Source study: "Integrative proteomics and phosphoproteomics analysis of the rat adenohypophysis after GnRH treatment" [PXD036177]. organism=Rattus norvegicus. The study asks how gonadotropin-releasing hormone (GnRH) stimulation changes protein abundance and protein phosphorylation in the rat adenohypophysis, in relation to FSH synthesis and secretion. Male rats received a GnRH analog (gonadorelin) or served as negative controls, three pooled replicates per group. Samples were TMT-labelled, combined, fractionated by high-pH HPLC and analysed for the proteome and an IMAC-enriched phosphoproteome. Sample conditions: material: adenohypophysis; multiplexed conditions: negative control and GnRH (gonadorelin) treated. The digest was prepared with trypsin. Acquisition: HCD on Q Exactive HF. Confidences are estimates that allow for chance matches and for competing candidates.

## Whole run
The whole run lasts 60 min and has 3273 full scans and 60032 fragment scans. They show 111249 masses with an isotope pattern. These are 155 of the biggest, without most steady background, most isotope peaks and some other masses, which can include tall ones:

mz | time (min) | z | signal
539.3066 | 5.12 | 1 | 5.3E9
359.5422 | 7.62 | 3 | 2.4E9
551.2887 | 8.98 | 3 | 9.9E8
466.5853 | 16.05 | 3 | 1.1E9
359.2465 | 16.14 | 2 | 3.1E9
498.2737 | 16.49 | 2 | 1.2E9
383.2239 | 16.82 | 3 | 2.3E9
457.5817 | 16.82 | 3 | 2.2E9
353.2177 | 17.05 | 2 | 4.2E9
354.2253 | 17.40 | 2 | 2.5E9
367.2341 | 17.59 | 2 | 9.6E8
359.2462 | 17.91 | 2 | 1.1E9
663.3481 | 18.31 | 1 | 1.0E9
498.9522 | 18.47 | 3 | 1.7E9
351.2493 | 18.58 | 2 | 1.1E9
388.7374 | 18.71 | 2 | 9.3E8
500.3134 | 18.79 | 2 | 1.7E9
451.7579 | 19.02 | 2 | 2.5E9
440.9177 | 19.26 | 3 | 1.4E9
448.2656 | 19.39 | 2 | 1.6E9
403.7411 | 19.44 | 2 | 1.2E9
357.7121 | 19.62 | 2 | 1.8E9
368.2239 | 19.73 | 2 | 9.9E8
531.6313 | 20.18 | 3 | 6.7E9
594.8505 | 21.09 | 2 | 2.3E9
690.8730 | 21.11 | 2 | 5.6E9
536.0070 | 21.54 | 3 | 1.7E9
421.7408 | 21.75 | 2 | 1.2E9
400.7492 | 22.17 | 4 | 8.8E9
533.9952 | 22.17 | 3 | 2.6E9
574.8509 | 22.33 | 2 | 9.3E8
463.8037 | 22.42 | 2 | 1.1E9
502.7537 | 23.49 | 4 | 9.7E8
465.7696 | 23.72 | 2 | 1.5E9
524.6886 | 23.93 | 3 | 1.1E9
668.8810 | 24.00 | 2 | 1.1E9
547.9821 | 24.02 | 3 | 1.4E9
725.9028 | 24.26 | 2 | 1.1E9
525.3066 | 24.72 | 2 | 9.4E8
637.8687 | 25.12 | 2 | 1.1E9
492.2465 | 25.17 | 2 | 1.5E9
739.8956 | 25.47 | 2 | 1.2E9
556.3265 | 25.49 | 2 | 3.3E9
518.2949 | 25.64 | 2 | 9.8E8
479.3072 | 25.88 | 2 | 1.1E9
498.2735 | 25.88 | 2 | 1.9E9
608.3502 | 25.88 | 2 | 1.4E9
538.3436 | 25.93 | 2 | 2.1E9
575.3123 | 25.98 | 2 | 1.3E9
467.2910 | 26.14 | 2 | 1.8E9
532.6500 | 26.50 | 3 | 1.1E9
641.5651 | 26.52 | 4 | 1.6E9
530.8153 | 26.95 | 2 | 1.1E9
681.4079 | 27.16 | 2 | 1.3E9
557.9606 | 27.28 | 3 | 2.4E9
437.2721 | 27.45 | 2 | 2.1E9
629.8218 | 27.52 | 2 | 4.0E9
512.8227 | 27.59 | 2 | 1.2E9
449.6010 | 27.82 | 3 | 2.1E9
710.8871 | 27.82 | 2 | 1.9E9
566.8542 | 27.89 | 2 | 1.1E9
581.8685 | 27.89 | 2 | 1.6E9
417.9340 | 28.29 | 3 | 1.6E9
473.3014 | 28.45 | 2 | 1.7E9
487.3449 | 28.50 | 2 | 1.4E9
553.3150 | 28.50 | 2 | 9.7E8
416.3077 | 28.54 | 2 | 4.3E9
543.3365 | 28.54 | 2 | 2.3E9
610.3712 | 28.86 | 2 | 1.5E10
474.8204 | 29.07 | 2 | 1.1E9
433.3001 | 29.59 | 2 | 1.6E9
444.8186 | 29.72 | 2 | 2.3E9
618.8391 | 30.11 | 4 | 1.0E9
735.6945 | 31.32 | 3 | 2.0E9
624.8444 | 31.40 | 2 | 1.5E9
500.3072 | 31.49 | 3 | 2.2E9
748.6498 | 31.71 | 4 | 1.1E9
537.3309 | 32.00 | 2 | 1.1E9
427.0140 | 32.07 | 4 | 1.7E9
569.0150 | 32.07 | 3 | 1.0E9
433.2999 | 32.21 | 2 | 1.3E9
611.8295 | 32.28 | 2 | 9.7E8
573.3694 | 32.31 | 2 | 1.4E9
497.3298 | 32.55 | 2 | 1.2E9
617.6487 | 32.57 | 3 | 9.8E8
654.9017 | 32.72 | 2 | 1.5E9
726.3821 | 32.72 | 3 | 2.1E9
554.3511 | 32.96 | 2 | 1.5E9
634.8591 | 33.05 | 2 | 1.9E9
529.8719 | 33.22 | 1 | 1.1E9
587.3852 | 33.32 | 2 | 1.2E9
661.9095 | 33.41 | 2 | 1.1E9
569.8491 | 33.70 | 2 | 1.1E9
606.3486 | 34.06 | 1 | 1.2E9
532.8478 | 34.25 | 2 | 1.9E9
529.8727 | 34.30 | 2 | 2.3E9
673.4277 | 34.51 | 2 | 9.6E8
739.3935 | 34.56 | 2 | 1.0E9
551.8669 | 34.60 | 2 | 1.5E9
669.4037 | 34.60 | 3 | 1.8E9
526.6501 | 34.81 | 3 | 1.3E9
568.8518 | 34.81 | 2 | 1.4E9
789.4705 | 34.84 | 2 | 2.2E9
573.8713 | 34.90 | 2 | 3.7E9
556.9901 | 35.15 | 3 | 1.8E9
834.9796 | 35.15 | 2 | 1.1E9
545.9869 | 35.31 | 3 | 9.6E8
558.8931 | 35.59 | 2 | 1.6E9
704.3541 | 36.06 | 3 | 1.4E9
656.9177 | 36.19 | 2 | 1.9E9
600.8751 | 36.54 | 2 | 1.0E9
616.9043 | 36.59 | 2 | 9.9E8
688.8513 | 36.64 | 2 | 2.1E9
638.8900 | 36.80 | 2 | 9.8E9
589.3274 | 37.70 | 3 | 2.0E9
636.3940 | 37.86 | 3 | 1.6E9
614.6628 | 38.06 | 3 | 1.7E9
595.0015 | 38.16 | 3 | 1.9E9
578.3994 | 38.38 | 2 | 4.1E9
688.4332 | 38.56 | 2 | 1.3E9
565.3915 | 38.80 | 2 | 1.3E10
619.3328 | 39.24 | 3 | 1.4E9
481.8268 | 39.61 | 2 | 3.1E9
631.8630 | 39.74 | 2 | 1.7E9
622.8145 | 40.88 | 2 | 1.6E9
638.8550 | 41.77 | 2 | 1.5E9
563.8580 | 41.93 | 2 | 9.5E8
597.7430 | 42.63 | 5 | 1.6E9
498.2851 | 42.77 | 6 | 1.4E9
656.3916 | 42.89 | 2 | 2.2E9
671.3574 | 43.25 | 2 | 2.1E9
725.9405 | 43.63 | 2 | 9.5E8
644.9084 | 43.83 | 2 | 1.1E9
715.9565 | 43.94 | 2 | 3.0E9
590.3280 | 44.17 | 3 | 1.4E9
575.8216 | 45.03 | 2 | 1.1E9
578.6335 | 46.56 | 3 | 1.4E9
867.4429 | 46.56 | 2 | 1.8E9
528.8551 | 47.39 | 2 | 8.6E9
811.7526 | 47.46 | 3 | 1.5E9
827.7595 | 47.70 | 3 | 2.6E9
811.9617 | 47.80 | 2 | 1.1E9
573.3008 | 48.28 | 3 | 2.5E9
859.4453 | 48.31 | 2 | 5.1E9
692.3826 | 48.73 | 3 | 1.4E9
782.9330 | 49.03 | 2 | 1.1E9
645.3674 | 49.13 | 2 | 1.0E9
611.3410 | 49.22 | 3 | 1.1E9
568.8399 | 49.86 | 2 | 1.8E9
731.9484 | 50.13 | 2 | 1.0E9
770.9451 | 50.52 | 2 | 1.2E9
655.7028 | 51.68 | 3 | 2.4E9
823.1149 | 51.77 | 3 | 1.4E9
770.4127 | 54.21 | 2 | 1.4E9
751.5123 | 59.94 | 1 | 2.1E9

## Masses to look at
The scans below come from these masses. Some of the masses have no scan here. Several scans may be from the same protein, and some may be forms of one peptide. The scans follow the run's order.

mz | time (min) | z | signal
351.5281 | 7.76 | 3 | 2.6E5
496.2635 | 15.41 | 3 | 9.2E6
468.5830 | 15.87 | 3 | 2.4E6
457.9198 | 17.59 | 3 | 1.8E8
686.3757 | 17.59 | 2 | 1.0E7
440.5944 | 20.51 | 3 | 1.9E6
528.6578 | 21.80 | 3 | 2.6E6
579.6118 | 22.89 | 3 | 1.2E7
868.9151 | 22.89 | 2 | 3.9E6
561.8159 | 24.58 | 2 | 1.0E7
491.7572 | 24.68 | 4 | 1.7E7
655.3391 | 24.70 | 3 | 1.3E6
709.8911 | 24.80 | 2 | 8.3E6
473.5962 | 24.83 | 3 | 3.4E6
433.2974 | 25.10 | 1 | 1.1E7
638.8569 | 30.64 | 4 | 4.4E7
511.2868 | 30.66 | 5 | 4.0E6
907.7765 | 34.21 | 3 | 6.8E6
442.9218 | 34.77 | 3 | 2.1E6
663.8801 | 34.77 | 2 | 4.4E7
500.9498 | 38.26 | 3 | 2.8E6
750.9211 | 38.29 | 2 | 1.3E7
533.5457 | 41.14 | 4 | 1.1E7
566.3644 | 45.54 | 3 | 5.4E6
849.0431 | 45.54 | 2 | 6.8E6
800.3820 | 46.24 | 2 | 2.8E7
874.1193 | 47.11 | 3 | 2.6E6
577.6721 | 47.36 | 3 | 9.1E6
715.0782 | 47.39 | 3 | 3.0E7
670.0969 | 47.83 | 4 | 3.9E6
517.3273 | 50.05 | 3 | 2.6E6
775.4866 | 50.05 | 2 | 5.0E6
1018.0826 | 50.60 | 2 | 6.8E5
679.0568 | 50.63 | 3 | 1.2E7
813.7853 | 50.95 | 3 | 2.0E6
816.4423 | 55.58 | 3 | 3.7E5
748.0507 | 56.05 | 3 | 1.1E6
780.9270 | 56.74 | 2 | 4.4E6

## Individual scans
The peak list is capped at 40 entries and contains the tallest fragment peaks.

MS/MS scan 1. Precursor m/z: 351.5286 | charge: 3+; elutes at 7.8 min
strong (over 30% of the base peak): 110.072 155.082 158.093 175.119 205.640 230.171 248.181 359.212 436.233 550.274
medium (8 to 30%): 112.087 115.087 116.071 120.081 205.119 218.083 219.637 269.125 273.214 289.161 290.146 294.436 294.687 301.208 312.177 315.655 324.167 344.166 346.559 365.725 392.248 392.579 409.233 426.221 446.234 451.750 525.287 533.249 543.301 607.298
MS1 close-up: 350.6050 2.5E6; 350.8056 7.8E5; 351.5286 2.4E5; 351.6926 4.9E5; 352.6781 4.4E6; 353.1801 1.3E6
Peptide: (+229.16)-EPSTPHR, probability 0.90
Protein: Citron rho-interacting kinase (Cit, E9PSL7)
Peaks accounted for:
- imm(H), 110.072
- imm(R-17), 112.087
- y1-17, 158.093
- y1, 175.119
- y3^2, 205.119
- whole tag, 230.171
- y2, 312.177
- b1, 359.212
- y3, 409.233
- b3-18, 525.287
- b3, 543.301

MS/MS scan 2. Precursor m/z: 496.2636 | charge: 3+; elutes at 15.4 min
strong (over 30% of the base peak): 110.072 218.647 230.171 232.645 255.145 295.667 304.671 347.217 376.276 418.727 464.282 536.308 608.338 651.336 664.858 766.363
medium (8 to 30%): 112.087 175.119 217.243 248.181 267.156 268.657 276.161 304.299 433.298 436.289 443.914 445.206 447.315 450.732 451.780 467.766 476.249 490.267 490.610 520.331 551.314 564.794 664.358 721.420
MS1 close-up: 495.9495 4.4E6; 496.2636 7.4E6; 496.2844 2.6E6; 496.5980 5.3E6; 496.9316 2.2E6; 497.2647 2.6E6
Peptide: (+229.16)-PHSGIDDC(+57.02)K(+229.16), probability 0.99
Protein: Similar to prion protein interacting protein 1, isoform CRA_b (LOC313535, A6JZE0)
Peaks accounted for:
- imm(H), 110.072
- whole tag, 230.171
- b2^2, 232.645
- b3-18^2, 267.156
- y2^2, 268.657
- b3^2, 276.161
- b4-18^2, 295.667
- b4^2, 304.671
- y1, 376.276
- b6^2, 418.727
- a2, 436.289
- b2, 464.282
- y2, 536.308
- b3, 551.314
- b4, 608.338
- y3, 651.336
- b5, 721.420
- y4, 766.363

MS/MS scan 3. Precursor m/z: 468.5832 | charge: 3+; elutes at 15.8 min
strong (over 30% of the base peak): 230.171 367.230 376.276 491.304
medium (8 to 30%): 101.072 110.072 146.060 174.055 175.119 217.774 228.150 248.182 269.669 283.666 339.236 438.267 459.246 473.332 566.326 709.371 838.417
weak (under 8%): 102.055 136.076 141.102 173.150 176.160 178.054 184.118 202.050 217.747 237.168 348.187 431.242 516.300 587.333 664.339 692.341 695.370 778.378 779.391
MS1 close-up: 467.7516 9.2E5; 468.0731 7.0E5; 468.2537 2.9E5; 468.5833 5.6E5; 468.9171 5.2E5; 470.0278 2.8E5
Peptide: (+229.16)-HAQEW(+31.99)DK(+229.16), probability 0.90
Protein: Amine oxidase [flavin-containing] A (Maoa, P21396)
Peaks accounted for:
- imm(Q), 101.072
- imm(E), 102.055
- imm(H), 110.072
- b1^2, 184.118
- whole tag, 230.171
- b3^2, 283.666
- a1, 339.236
- b4^2, 348.187
- b1, 367.230
- y1, 376.276
- b2, 438.267
- y2, 491.304
- b3, 566.326
- y3-17, 692.341
- b4, 695.370
- y3, 709.371
- y4, 838.417

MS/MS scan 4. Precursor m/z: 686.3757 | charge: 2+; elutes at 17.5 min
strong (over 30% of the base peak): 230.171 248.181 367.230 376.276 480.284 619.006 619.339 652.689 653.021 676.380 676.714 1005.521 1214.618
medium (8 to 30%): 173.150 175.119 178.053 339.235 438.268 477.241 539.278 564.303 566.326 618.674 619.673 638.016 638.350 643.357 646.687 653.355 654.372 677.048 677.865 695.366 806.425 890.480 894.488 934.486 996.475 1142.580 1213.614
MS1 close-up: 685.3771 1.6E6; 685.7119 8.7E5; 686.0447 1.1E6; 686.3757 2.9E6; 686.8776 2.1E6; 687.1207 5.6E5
Compared with scan 3, this peptide measures about 31.99 Da lighter. Recurring here: scan 3's b1, b2, b3, b4 and y1. Shifted by that mass: that scan's y4 to 806.425.
Peptide: (+229.16)-HAQEWDK(+229.16), probability 0.99
Protein: Amine oxidase [flavin-containing] A (Maoa, P21396)
Peaks accounted for:
- whole tag, 230.171
- a1, 339.235
- b1, 367.230
- y1, 376.276
- b2, 438.268
- b3, 566.326
- precursor-17^2, 677.865
- b4, 695.366
- y4, 806.425
- y5, 934.486
- b6, 996.475
- y6, 1005.521

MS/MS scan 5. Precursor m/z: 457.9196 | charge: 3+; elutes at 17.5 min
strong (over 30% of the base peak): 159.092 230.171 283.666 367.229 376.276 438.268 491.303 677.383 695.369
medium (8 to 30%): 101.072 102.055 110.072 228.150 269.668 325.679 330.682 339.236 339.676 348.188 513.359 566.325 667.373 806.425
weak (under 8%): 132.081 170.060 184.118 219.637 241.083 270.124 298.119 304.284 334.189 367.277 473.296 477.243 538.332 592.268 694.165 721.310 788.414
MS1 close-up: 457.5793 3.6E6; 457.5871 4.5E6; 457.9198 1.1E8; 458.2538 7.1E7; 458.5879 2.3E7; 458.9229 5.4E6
Same neutral mass as scan 4, in a different charge state and at about the same time. Shared peaks include scan 4's b1, b2, b3, b4, y1 and y4.
Peptide: (+229.16)-HAQEWDK(+229.16), probability 0.99
Protein: Amine oxidase [flavin-containing] A (Maoa, P21396)
Peaks accounted for:
- imm(Q), 101.072
- imm(E), 102.055
- imm(H), 110.072
- imm(W), 159.092
- b1^2, 184.118
- b2^2, 219.637
- whole tag, 230.171
- b3^2, 283.666
- y3-17^2, 330.682
- a1, 339.236
- b4-17^2, 339.676
- b4^2, 348.188
- b1, 367.229
- y1, 376.276
- b2, 438.268
- y2-18, 473.296
- y2, 491.303
- a3, 538.332
- b3, 566.325
- a4, 667.373
- y3, 677.383
- b4, 695.369
- y4-18, 788.414
- y4, 806.425
Further peaks fit a co-eluting peptide: (+229.16)-LGIHEDSTNR [z=3] - y4 477.243, b3 513.359, y5 592.268, y6 721.310

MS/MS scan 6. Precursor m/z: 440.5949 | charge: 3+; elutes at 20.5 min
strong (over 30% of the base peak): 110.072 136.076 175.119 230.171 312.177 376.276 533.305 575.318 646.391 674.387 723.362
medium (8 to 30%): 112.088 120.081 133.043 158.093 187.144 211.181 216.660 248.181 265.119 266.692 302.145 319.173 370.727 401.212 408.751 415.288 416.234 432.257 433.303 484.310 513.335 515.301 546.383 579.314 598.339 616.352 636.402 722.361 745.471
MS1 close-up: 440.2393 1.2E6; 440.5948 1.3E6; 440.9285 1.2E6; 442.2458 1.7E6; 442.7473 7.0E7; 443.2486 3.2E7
Peptide: K(+229.16)GC(+57.02)VITISGR, probability 0.90; or (+229.16)-KGC(+57.02)VITISGR, probability 0.10
The site of the modification is ambiguous.
Protein: Cytosolic acyl coenzyme A thioester hydrolase (Acot7, Q64559)
Peaks accounted for (best match):
- imm(R-17), 112.088
- imm(C(cam)), 133.043
- y1-17, 158.093
- y1, 175.119
- whole tag, 230.171
- y3-17, 302.145
- y3, 319.173
- b2, 415.288
- y4, 432.257
- y5, 533.305
- b3, 575.318
- y6, 646.391
- b4, 674.387

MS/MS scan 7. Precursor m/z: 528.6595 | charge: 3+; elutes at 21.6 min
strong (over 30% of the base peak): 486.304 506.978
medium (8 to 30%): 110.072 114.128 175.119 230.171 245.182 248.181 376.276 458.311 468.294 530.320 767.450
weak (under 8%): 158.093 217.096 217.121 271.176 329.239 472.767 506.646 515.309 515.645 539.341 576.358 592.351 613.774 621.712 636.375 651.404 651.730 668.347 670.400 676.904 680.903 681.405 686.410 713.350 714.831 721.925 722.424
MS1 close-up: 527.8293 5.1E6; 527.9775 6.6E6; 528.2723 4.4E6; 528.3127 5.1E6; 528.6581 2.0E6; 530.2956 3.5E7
Peptide: unidentified

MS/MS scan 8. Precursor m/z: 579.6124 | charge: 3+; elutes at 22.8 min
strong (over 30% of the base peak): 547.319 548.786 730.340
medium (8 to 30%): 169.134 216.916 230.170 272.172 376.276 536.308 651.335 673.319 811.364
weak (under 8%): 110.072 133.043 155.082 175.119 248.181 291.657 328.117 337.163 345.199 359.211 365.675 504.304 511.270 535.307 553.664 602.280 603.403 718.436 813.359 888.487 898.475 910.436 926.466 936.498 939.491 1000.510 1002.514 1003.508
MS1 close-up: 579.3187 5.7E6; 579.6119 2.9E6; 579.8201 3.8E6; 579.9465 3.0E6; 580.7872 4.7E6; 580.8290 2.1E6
Peptide: (+229.16)-DPC(+57.02)AGPVC(+57.02)DC(+57.02)K(+229.16), probability 0.99
Protein: Voltage-dependent calcium channel subunit alpha-2/delta-1 (Cacna2d1, P54290)
Peaks accounted for:
- imm(C(cam)), 133.043
- whole tag, 230.170
- b1, 345.199
- y1, 376.276
- y2, 536.308
- b3, 602.280
- y3, 651.335
- b4, 673.319
- b5, 730.340
- y4, 811.364
- y5, 910.436
- b7, 926.466

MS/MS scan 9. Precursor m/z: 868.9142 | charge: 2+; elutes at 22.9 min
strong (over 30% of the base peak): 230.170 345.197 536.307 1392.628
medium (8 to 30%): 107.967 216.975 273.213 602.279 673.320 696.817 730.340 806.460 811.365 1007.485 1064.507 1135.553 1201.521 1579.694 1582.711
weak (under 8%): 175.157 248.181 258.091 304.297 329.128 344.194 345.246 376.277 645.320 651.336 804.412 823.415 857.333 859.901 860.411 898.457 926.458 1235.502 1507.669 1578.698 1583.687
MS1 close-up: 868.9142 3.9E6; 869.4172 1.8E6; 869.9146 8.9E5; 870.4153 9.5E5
Same neutral mass as scan 8, at another charge and at about the same time. Shared peaks include that scan's b3, b4, b5, b7, y1, y2, y3 and y4.
Peptide: (+229.16)-DPC(+57.02)AGPVC(+57.02)DC(+57.02)K(+229.16), probability 0.99
Protein: Voltage-dependent calcium channel subunit alpha-2/delta-1 (Cacna2d1, P54290)
Peaks accounted for:
- whole tag, 230.170
- int PC(+57.02), 258.091
- int PC(+57.02)A, 329.128
- b1, 345.197
- y1, 376.277
- y2, 536.307
- b3, 602.279
- a4, 645.320
- y3, 651.336
- b4, 673.320
- y10^2, 696.817
- b5, 730.340
- y4, 811.365
- precursor-18^2, 859.901
- b7, 926.458
- y6, 1007.485
- y7, 1064.507
- y8, 1135.553
- b9, 1201.521
- y10, 1392.628

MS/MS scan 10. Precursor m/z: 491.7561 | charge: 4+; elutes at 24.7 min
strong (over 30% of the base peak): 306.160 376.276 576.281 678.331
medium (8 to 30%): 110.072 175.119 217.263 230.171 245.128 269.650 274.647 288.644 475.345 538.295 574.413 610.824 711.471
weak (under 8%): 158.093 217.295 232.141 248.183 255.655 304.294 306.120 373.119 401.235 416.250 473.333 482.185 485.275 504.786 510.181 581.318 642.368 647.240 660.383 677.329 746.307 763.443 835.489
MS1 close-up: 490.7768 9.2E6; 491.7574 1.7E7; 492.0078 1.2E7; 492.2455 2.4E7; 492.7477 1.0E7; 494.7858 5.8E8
Peptide: (+229.16)-WC(+57.02)PAPDC(+57.02)HHVVK(+229.16), probability 0.99
Protein: RBR-type E3 ubiquitin transferase (Arih1, A0A8I5ZSJ6)
Peaks accounted for:
- imm(H), 110.072
- whole tag, 230.171
- int PDC(+57.02), 373.119
- y1, 376.276
- b1, 416.250
- y2, 475.345
- y6^2, 504.786
- int PDC(+57.02)H, 510.181
- y3, 574.413
- b2, 576.281
- y8^2, 610.824
- int PDC(+57.02)HH, 647.240
- y4, 711.471
- int PDC(+57.02)HHV, 746.307

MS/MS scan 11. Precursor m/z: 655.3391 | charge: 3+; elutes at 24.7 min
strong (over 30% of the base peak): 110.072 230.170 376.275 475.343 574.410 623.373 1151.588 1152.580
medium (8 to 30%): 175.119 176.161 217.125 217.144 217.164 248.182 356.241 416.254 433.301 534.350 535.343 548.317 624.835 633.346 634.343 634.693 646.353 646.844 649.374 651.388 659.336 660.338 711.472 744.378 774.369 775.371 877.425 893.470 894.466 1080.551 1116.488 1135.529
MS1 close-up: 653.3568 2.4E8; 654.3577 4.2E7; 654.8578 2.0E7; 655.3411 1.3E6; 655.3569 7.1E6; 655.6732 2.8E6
Same neutral mass as scan 10, at another charge and at about the same time. The peaks in common include scan 10's b1, y1, y2, y3 and y4.
Peptide: (+229.16)-WC(+57.02)PAPDC(+57.02)HHVVK(+229.16), probability 0.99
Protein: RBR-type E3 ubiquitin transferase (Arih1, A0A8I5ZSJ6)
Peaks accounted for:
- imm(H), 110.072
- whole tag, 230.170
- y4^2, 356.241
- y1, 376.275
- b1, 416.254
- y2, 475.343
- y3, 574.410
- y9^2, 646.353
- y4, 711.472
- b4, 744.378
- b7, 1116.488
Further peaks fit a co-eluting peptide: (+229.16)-WQDDTGK(+229.16) [z=2] - y2 433.301, y3 534.350, y4 649.374, b3 659.336, b4 774.369

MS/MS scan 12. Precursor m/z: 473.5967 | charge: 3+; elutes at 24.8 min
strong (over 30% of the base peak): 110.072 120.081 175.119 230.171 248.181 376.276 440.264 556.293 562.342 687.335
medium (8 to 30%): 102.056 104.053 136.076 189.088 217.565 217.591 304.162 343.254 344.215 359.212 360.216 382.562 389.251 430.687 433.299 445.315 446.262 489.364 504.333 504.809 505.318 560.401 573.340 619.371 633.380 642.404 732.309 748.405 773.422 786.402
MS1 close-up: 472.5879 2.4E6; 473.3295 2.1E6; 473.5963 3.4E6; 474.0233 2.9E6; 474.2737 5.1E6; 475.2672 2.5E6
Peptide: (+229.16)-NPDMVAGEK(+229.16), probability 0.99
Protein: Eukaryotic translation initiation factor 2 subunit 2 (Eif2s2, A6KI11)
Peaks accounted for:
- imm(E), 102.056
- imm(M), 104.053
- whole tag, 230.171
- b1, 344.215
- y1, 376.276
- y2, 505.318
- b3, 556.293
- y3, 562.342
- y4, 633.380
- b4, 687.335
- b5, 786.402

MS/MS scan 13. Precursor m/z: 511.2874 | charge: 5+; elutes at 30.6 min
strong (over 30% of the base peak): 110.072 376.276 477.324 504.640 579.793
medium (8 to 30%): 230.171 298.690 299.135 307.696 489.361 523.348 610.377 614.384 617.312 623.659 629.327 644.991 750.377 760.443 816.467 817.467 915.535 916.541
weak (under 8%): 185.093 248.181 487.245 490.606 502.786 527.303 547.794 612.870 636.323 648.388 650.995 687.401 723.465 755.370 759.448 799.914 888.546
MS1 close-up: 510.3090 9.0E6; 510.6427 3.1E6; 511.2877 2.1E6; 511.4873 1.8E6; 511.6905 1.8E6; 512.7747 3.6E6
Peptide: (+229.16)-IM(+15.99)RPDDANVAGNVHGGTILK(+229.16), probability 0.99
Protein: Cytosolic acyl coenzyme A thioester hydrolase (Acot7, Q64559)
Peaks accounted for:
- imm(H), 110.072
- whole tag, 230.171
- y1, 376.276
- y2, 489.361
- b8^2, 579.793
- y10^2, 612.870
- b16^3, 617.312
- b9^2, 629.327
- y11^2, 648.388
- b17^3, 650.995
- b12^2, 750.377
- b13^2, 799.914
Further peaks fit a co-eluting peptide: (+229.16)-LSSLEGVHTK(+229.16) [z=3] - y2 477.324, y3 614.384, b5 759.448, b6 816.467, b7 915.535

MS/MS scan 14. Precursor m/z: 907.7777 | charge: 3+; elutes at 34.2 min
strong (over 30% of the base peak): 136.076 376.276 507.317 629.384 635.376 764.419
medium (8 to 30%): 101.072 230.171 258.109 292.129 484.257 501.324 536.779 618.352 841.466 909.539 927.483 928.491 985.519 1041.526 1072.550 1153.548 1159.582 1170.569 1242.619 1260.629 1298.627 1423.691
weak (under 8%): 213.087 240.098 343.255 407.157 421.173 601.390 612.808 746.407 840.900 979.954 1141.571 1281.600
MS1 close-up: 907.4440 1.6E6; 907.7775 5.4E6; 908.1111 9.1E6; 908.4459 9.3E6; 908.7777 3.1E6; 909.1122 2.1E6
Peptide: (+229.16)-LGTQPDSGSSTYQENYEQMK(+229.16), probability 0.99
Protein: Methylcrotonoyl-CoA carboxylase beta chain, mitochondrial (Mccc2, Q5XIT9)
Peaks accounted for:
- imm(Q), 101.072
- imm(Y), 136.076
- int PD, 213.087
- whole tag, 230.171
- int QE-18, 240.098
- int QE, 258.109
- int YQ, 292.129
- b1, 343.255
- y1, 376.276
- int ENY, 407.157
- int YQE, 421.173
- b3, 501.324
- y2, 507.317
- a4, 601.390
- y3-17, 618.352
- b4, 629.384
- y3, 635.376
- y4-18, 746.407
- y4, 764.419
- b6, 841.466
- y5, 927.483
- b7, 928.491
- b8, 985.519
- y6, 1041.526
- b9, 1072.550
- b10-18, 1141.571
- y7-17, 1153.548
- b10, 1159.582
- y7, 1170.569
- b11-18, 1242.619
- b11, 1260.629
- y8-17, 1281.600
- y8, 1298.627
- b12, 1423.691

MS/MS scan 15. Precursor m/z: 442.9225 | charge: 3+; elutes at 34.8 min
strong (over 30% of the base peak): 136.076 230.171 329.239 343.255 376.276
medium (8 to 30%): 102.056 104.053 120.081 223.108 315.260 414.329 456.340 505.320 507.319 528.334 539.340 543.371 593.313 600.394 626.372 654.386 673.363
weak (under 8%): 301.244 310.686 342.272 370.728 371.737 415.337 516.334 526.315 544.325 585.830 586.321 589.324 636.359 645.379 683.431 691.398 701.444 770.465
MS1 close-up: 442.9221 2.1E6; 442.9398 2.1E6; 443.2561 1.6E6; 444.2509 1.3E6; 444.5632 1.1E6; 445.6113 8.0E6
Peptide: (+229.16)-VNTEFMK(+229.16), probability 0.95
Protein: Tripeptidyl-peptidase 1 (Tpp1, Q9EQV6)
Peaks accounted for:
- imm(E), 102.056
- imm(M), 104.053
- imm(F), 120.081
- whole tag, 230.171
- a1, 301.244
- b1, 329.239
- y1, 376.276
- y2, 507.319
- a3, 516.334
- b3-18, 526.315
- b3, 544.325
- a4, 645.379
- y3, 654.386
- b4, 673.363

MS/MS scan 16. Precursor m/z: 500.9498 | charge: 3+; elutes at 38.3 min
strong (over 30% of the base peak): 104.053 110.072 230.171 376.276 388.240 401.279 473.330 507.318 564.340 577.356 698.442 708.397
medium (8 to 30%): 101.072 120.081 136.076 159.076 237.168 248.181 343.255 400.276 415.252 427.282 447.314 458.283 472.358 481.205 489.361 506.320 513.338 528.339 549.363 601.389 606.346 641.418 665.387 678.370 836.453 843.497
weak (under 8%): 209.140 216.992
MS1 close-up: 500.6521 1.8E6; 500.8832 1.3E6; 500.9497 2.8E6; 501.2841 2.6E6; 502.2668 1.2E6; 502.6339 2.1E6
Peptide: (+229.16)-LYAMQTGMK(+229.16), probability 0.99
Protein: Vacuolar protein sorting-associated protein VTA1 homolog (Vta1, A6JP73)
Peaks accounted for:
- imm(Q), 101.072
- imm(M), 104.053
- imm(Y), 136.076
- int TG, 159.076
- whole tag, 230.171
- b1, 343.255
- y1, 376.276
- b2, 506.320
- y2, 507.318
- a3, 549.363
- y3, 564.340
- b3, 577.356
- y4, 665.387
- b4, 708.397
- b5, 836.453

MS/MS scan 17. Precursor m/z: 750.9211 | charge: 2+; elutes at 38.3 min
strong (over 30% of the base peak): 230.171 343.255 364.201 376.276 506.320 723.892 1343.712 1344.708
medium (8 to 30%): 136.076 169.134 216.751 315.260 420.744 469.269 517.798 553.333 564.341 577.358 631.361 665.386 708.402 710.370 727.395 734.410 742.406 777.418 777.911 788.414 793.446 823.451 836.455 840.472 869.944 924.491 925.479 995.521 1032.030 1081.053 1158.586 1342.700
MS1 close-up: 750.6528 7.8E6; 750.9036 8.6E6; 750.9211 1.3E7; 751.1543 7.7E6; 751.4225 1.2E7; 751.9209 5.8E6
The same neutral mass as scan 16, in a different charge state and at about the same time. Shared peaks include that scan's b1, b2, b3, b4, b5, y1, y3 and y4.
Peptide: (+229.16)-LYAMQTGMK(+229.16), probability 0.99
Protein: Vacuolar protein sorting-associated protein VTA1 homolog (Vta1, A6JP73)
Peaks accounted for:
- imm(Y), 136.076
- whole tag, 230.171
- a1, 315.260
- b1, 343.255
- y1, 376.276
- b2, 506.320
- y3, 564.341
- b3, 577.358
- y4, 665.386
- b4, 708.402
- precursor-17^2, 742.406
- y5, 793.446
- b5, 836.455
- y6, 924.491
- y7, 995.521
- y8, 1158.586

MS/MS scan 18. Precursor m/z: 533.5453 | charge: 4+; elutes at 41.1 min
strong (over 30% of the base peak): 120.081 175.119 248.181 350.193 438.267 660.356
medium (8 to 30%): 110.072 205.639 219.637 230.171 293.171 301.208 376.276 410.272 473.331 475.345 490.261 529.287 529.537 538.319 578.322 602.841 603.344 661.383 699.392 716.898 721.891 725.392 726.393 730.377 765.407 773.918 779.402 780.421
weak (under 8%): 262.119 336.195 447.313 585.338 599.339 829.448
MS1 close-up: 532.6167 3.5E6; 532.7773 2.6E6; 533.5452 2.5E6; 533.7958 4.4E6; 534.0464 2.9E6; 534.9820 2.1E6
Peptide: unidentified

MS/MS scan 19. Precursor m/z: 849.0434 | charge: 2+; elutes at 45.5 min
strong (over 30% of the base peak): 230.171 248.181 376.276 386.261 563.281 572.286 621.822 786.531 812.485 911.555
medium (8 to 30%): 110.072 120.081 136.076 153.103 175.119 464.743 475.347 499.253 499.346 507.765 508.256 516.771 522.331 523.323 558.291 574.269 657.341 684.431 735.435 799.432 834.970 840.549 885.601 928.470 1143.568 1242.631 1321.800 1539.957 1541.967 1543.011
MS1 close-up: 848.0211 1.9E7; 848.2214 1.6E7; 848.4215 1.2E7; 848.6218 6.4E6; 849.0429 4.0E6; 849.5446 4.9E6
Peptide: (+229.16)-GVLGQQVPTLVK(+229.16), probability 0.99
Protein: Hereditary hemochromatosis protein homolog (Hfe, O35799)
Peaks accounted for:
- whole tag, 230.171
- y1, 376.276
- b2, 386.261
- y2, 475.347
- b3, 499.346
- b5, 684.431
- y5, 786.531
- b6, 812.485
- y6, 885.601
- b7, 911.555
- b11, 1321.800

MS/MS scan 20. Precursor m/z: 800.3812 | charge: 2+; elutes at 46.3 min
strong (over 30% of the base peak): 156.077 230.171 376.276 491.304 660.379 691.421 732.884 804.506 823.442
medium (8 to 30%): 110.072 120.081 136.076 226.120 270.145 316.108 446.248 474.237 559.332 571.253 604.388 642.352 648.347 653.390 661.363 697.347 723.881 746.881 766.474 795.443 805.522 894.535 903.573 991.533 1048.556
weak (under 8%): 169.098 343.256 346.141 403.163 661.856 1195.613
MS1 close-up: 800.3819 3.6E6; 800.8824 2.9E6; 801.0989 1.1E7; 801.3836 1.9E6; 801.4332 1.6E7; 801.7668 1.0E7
Peptide: (+229.16)-LYFLQC(+57.02)ETC(+57.02)H, probability 0.85; or something else, probability 0.15
Protein: Eukaryotic translation initiation factor 2 subunit 2 (Eif2s2, A6KI11)
Peaks accounted for:
- imm(H), 110.072
- imm(F), 120.081
- imm(Y), 136.076
- y1, 156.077
- whole tag, 230.171
- y2, 316.108
- b1, 343.256
- b3, 653.390
- b4, 766.474
- b5, 894.535

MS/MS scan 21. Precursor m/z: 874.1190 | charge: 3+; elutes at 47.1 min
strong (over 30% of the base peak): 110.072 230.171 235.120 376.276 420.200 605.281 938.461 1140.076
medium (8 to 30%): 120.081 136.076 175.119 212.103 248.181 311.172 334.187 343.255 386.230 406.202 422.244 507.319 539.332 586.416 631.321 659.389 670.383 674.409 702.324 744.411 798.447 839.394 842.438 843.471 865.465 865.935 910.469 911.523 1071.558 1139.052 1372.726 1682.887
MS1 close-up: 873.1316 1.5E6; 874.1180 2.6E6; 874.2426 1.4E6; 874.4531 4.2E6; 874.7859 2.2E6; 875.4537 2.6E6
Peptide: (+229.16)-EMDPHVPNVTSLC(+57.02)LQYMK(+229.16), probability 0.99
Protein: Cullin-associated NEDD8-dissociated protein 2 (Cand2, Q9R0L4)
Peaks accounted for:
- imm(H), 110.072
- imm(Y), 136.076
- int PN, 212.103
- whole tag, 230.171
- int PH, 235.120
- int VPN, 311.172
- int PHV, 334.187
- y1, 376.276
- b5^2, 420.200
- y2, 507.319
- b3, 605.281
- y3, 670.383
- b4, 702.324
- y4, 798.447
- b5, 839.394
- a6, 910.469
- y5, 911.523
- b6, 938.461
- y6, 1071.558
- y9, 1372.726
- y12, 1682.887

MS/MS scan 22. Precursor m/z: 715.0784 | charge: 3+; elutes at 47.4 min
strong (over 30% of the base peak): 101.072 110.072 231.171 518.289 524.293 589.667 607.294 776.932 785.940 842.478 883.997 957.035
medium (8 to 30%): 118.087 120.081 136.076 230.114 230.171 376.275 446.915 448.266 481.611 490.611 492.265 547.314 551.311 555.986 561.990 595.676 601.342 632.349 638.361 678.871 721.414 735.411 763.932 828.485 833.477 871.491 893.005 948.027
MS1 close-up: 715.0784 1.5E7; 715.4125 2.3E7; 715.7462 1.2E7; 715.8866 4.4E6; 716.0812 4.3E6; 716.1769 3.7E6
Peptide: (+229.16)-FDDHK(+229.16)GPTITLTQIV, probability 0.99
Protein: ATPase H+ transporting accessory protein 1 (Atp6ap1, A0A8I6ADV4)
Peaks accounted for:
- imm(Q), 101.072
- imm(H), 110.072
- y1, 118.087
- imm(F), 120.081
- int TQ, 230.114
- whole tag, 230.171
- y2, 231.171
- b2, 492.265
- b5^2, 551.311
- y14^3, 589.667
- b3, 607.294
- b8^2, 678.871
- b9^2, 735.411
- b10-18^2, 776.932
- b10^2, 785.940
- b11-18^2, 833.477
- b11^2, 842.478
- y14^2, 883.997
- b12^2, 893.005
- b13-18^2, 948.027
- b13^2, 957.035

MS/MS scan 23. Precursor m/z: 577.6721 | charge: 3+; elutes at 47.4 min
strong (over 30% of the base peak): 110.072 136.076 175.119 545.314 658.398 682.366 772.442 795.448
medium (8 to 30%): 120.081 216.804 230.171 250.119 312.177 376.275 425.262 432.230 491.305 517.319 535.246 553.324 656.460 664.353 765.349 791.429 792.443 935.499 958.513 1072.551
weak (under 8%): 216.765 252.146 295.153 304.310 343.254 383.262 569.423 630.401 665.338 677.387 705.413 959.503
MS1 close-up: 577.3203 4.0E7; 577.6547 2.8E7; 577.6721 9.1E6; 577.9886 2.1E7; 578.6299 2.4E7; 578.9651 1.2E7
Peptide: (+229.16)-ILLSHFNWDK(+229.16), probability 0.90
Protein: RBR-type E3 ubiquitin transferase (Arih1, A0A8I5ZSJ6)
Peaks accounted for:
- imm(H), 110.072
- imm(F), 120.081
- whole tag, 230.171
- b1, 343.254
- y1, 376.275
- y2, 491.305
- b3, 569.423
- b4, 656.460
- y3, 677.387
- y4, 791.429

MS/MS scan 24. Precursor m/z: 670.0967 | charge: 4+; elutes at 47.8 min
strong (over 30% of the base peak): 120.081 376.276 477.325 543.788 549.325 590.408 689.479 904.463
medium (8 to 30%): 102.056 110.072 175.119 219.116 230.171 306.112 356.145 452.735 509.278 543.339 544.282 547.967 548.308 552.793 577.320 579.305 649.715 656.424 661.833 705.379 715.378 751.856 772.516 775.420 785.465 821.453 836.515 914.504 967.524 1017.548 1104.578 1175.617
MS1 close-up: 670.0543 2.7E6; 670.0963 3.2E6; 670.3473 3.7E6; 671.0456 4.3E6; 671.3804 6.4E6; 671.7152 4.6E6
Peptide: unassigned
A peptide near this m/z would explain some peaks: (+229.16)-TFAPEEISAM(+15.99)VLTK(+229.16) [z=3] - y1 376.276, y2 477.325, b3 549.325, y3 590.408, y4 689.479, b5 775.420, y5 836.515, b6 904.463, b7 1017.548, b8 1104.578, b9 1175.617

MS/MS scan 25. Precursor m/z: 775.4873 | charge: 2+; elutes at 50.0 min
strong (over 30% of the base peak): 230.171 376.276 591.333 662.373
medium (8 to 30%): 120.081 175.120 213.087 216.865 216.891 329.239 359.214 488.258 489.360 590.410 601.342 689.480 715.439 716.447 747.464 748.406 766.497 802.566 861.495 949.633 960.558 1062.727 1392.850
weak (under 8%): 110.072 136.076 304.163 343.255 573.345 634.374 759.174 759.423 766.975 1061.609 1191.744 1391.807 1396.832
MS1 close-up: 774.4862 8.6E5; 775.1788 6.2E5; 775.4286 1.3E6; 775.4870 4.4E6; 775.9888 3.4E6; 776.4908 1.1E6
Peptide: (+229.16)-EEIFLVTLK(+229.16), probability 0.99
Protein: Zinc-alpha-2-glycoprotein (Azgp1, Q63678)
Peaks accounted for:
- imm(F), 120.081
- whole tag, 230.171
- b1, 359.214
- y1, 376.276
- b2, 488.258
- y2, 489.360
- a3, 573.345
- y3, 590.410
- b3, 601.342
- y4, 689.480
- b4, 748.406
- precursor-17^2, 766.975
- y5, 802.566
- b5, 861.495
- y6, 949.633
- b6, 960.558
- b7, 1061.609
- y7, 1062.727
- y8, 1191.744

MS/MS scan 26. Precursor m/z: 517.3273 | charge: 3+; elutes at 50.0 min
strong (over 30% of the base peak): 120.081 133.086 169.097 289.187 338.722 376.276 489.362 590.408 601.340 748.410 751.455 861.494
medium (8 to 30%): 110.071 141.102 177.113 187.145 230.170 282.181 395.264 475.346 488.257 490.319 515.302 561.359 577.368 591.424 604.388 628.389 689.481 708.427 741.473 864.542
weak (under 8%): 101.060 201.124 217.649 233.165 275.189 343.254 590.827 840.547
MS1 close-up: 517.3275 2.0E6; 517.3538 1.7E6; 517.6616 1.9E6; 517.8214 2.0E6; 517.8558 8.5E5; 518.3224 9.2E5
The same neutral mass as scan 25, in a different charge state and at about the same time. Shared peaks include that scan's b2, b3, b4, b5, y1, y2, y3 and y4.
Peptide: (+229.16)-EEIFLVTLK(+229.16), probability 0.99
Protein: Zinc-alpha-2-glycoprotein (Azgp1, Q63678)
Peaks accounted for:
- imm(F), 120.081
- int VT, 201.124
- whole tag, 230.170
- y1, 376.276
- b2, 488.257
- y2, 489.362
- y3, 590.408
- b3, 601.340
- y4, 689.481
- b4, 748.410
- b5, 861.494

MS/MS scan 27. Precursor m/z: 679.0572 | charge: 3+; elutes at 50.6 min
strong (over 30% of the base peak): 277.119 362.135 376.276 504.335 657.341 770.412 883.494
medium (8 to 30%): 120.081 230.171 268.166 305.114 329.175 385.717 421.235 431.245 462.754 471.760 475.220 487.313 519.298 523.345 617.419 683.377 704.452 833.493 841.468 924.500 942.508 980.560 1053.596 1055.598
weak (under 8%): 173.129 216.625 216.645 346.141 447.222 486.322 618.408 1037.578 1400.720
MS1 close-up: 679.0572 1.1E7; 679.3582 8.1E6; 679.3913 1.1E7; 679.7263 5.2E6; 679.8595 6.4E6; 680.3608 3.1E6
Peptide: (+229.16)-SNPELATLFESIQK(+229.16), probability 0.99
Protein: Cullin-associated NEDD8-dissociated protein 2 (Cand2, Q9R0L4)
Peaks accounted for:
- imm(F), 120.081
- whole tag, 230.171
- int FE, 277.119
- y1, 376.276
- b2, 431.245
- y2-18, 486.322
- y2-17, 487.313
- y2, 504.335
- y3, 617.419
- b4, 657.341
- y4, 704.452
- y5, 833.493
- b6, 841.468
- b7-18, 924.500
- b7, 942.508
- y6, 980.560
- b8-18, 1037.578
- b8, 1055.598
- b11-18, 1400.720

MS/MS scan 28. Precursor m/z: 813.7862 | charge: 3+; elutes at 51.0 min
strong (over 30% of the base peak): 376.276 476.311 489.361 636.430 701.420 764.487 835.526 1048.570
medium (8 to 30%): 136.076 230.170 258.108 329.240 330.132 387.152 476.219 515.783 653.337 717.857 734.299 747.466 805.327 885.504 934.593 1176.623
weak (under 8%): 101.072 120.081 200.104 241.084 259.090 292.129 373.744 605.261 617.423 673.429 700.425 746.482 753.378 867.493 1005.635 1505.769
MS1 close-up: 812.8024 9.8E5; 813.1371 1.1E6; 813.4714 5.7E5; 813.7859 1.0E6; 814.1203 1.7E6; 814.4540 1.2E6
Peptide: (+229.16)-VFPQPSYQEEAVAQFLK(+229.16), probability 0.99
Protein: Tripeptidyl-peptidase 1 (Tpp1, Q9EQV6)
Peaks accounted for:
- imm(Q), 101.072
- imm(F), 120.081
- imm(Y), 136.076
- int AQ, 200.104
- whole tag, 230.170
- int QE, 258.108
- int YQ, 292.129
- b1, 329.240
- int EEA, 330.132
- y1, 376.276
- int QEE, 387.152
- int QPSY, 476.219
- b2, 476.311
- y2, 489.361
- int PSYQE, 605.261
- y3, 636.430
- a4, 673.429
- b4, 701.420
- int PSYQEE, 734.299
- y4-18, 746.482
- y4-17, 747.466
- y4, 764.487
- y5, 835.526
- b6-18, 867.493
- b6, 885.504
- y6, 934.593
- y7, 1005.635
- b7, 1048.570
- b8, 1176.623

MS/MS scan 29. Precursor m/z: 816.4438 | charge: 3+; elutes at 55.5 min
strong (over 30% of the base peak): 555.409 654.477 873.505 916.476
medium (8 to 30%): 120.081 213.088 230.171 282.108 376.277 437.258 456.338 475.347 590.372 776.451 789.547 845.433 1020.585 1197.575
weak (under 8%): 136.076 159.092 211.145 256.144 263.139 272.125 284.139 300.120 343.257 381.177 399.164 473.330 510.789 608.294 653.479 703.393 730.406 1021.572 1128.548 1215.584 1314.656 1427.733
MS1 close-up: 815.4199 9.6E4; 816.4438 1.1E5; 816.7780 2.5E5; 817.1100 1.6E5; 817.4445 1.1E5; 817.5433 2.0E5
Peptide: (+229.16)-WNSLDAPDSVLFPWDVK(+229.16), probability 0.99
Protein: Iron-responsive element-binding protein 2 (Ireb2, Q62751)
Peaks accounted for:
- imm(F), 120.081
- imm(W), 159.092
- int PD, 213.088
- whole tag, 230.171
- int PW-28, 256.144
- int PDS-18, 282.108
- int PW, 284.139
- int PDS, 300.120
- y1, 376.277
- int PWD, 399.164
- y5^2, 437.258
- y2, 475.347
- y6^2, 510.789
- y3, 590.372
- b4, 730.406
- y4, 776.451
- b5, 845.433
- y5, 873.505
- b6, 916.476
- y6, 1020.585
- b8, 1128.548
- b9-18, 1197.575
- b9, 1215.584
- b10, 1314.656
- b11, 1427.733

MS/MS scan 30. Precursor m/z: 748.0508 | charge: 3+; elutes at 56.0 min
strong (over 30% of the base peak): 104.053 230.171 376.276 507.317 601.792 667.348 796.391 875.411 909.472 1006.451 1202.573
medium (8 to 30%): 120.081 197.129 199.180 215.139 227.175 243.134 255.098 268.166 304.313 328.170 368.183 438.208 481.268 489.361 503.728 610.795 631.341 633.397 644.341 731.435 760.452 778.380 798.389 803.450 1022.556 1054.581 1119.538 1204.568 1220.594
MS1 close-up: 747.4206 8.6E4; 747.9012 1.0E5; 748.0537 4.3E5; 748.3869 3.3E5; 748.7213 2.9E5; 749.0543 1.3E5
Peptide: (+229.16)-WSQEDMLTLLEC(+57.02)MK(+229.16), probability 0.99
Protein: Nucleolar transcription factor 1 (Ubtf, P25977)
Peaks accounted for:
- imm(M), 104.053
- int LT-18, 197.129
- int LL-28, 199.180
- int LT, 215.139
- int LL, 227.175
- whole tag, 230.171
- int LE, 243.134
- y1, 376.276
- y2, 507.317
- b3, 631.341
- y3, 667.348
- y4-18, 778.380
- y4, 796.391
- b5, 875.411
- y5, 909.472
- b6, 1006.451
- y6, 1022.556
- b7, 1119.538
- b8-18, 1202.573
- b8, 1220.594

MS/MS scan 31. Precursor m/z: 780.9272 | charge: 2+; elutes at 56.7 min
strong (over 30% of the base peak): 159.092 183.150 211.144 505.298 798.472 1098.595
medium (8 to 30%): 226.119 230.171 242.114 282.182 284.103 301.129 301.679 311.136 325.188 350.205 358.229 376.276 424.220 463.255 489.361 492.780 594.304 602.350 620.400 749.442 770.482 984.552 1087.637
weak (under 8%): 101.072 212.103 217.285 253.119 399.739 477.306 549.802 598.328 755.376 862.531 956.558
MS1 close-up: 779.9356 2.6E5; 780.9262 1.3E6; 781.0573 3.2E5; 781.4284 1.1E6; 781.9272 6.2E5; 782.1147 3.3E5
Peptide: (+229.16)-GAFPPVWNPLAY, probability 0.99
Protein: Amine oxidase [flavin-containing] A (Maoa, P21396)
Peaks accounted for:
- imm(W), 159.092
- int PL-28, 183.150
- int PL, 211.144
- int NP, 212.103
- whole tag, 230.171
- y2, 253.119
- int PLA, 282.182
- int WN, 301.129
- int NPL, 325.188
- b2, 358.229
- y4, 463.255
- a3, 477.306
- b3, 505.298
- int PPVWN, 594.304
- b4, 602.350
- a6, 770.482
- b6, 798.472
- a7, 956.558
- b7, 984.552
- b8, 1098.595

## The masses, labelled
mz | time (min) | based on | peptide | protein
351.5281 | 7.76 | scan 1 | (+229.16)-EPSTPHR | Cit
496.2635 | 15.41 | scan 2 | (+229.16)-PHSGIDDC(+57.02)K(+229.16) | Similar to prion protein interacting protein 1, isoform CRA_b (A6JZE0)
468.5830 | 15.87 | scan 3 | (+229.16)-HAQEW(+31.99)DK(+229.16) | Maoa
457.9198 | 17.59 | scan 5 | (+229.16)-HAQEWDK(+229.16) | Maoa
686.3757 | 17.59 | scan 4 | (+229.16)-HAQEWDK(+229.16) | Maoa
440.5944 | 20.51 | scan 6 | K(+229.16)GC(+57.02)VITISGR (site uncertain) | Acot7
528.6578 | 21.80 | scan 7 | unknown | -
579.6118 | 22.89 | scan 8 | (+229.16)-DPC(+57.02)AGPVC(+57.02)DC(+57.02)K(+229.16) | Cacna2d1
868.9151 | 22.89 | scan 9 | (+229.16)-DPC(+57.02)AGPVC(+57.02)DC(+57.02)K(+229.16) | Cacna2d1
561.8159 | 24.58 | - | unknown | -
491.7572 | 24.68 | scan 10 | (+229.16)-WC(+57.02)PAPDC(+57.02)HHVVK(+229.16) | Arih1
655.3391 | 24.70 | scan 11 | (+229.16)-WC(+57.02)PAPDC(+57.02)HHVVK(+229.16) | Arih1
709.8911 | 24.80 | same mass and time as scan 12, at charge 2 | (+229.16)-NPDMVAGEK(+229.16) | Eif2s2
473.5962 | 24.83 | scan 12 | (+229.16)-NPDMVAGEK(+229.16) | Eif2s2
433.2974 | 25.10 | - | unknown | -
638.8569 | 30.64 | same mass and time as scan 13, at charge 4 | (+229.16)-IM(+15.99)RPDDANVAGNVHGGTILK(+229.16) | Acot7
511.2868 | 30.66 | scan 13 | (+229.16)-IM(+15.99)RPDDANVAGNVHGGTILK(+229.16) | Acot7
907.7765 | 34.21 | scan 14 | (+229.16)-LGTQPDSGSSTYQENYEQMK(+229.16) | Mccc2
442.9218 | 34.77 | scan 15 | (+229.16)-VNTEFMK(+229.16) | Tpp1
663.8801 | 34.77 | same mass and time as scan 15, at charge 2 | (+229.16)-VNTEFMK(+229.16) | Tpp1
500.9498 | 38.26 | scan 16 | (+229.16)-LYAMQTGMK(+229.16) | Vta1
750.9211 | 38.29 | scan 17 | (+229.16)-LYAMQTGMK(+229.16) | Vta1
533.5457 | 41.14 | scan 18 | unknown | -
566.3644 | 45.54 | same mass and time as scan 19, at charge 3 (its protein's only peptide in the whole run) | (+229.16)-GVLGQQVPTLVK(+229.16) | Hfe (rests on one peptide)
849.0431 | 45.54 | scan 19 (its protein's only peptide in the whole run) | (+229.16)-GVLGQQVPTLVK(+229.16) | Hfe (rests on one peptide)
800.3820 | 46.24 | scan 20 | (+229.16)-LYFLQC(+57.02)ETC(+57.02)H | Eif2s2
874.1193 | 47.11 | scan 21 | (+229.16)-EMDPHVPNVTSLC(+57.02)LQYMK(+229.16) | Cand2
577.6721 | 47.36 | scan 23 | (+229.16)-ILLSHFNWDK(+229.16) | Arih1
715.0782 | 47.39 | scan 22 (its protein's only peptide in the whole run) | (+229.16)-FDDHK(+229.16)GPTITLTQIV | Atp6ap1 (rests on one peptide)
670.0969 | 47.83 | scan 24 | unknown | -
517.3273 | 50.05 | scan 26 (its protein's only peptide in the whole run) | (+229.16)-EEIFLVTLK(+229.16) | Azgp1 (rests on one peptide)
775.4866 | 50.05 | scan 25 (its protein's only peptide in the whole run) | (+229.16)-EEIFLVTLK(+229.16) | Azgp1 (rests on one peptide)
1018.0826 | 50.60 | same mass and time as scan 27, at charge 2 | (+229.16)-SNPELATLFESIQK(+229.16) | Cand2
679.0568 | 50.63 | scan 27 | (+229.16)-SNPELATLFESIQK(+229.16) | Cand2
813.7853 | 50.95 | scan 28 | (+229.16)-VFPQPSYQEEAVAQFLK(+229.16) | Tpp1
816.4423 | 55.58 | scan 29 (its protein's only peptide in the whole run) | (+229.16)-WNSLDAPDSVLFPWDVK(+229.16) | Ireb2 (rests on one peptide)
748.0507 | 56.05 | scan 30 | (+229.16)-WSQEDMLTLLEC(+57.02)MK(+229.16) | Ubtf
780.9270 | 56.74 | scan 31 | (+229.16)-GAFPPVWNPLAY | Maoa

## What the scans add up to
- Scans 3, 4, 5 and 31: 2 peptides of Amine oxidase [flavin-containing] A (Maoa, P21396). These scans cover residues 110-121 and 148-154 of its 526 residues.
- Scans 6 and 13: 2 peptides of Cytosolic acyl coenzyme A thioester hydrolase (Acot7, Q64559). These scans cover residues 60-79 and 287-296 of its 381 residues.
- Scans 10, 11 and 23: 2 peptides of RBR-type E3 ubiquitin transferase (Arih1, A0A8I5ZSJ6). These scans cover residues 131-140 and 273-284 of its 555 residues.
- Scans 12 and 20: 2 peptides of Eukaryotic translation initiation factor 2 subunit 2 (Eif2s2, A6KI11). These scans cover residues 191-199 and 297-306 of its 333 residues.
- Scans 15 and 28: 2 peptides of Tripeptidyl-peptidase 1 (Tpp1, Q9EQV6). These scans cover residues 340-346 and 415-431 of its 563 residues.
- Scans 21 and 27: 2 peptides of Cullin-associated NEDD8-dissociated protein 2 (Cand2, Q9R0L4). These scans cover residues 330-347 and 1246-1259 of its 1273 residues.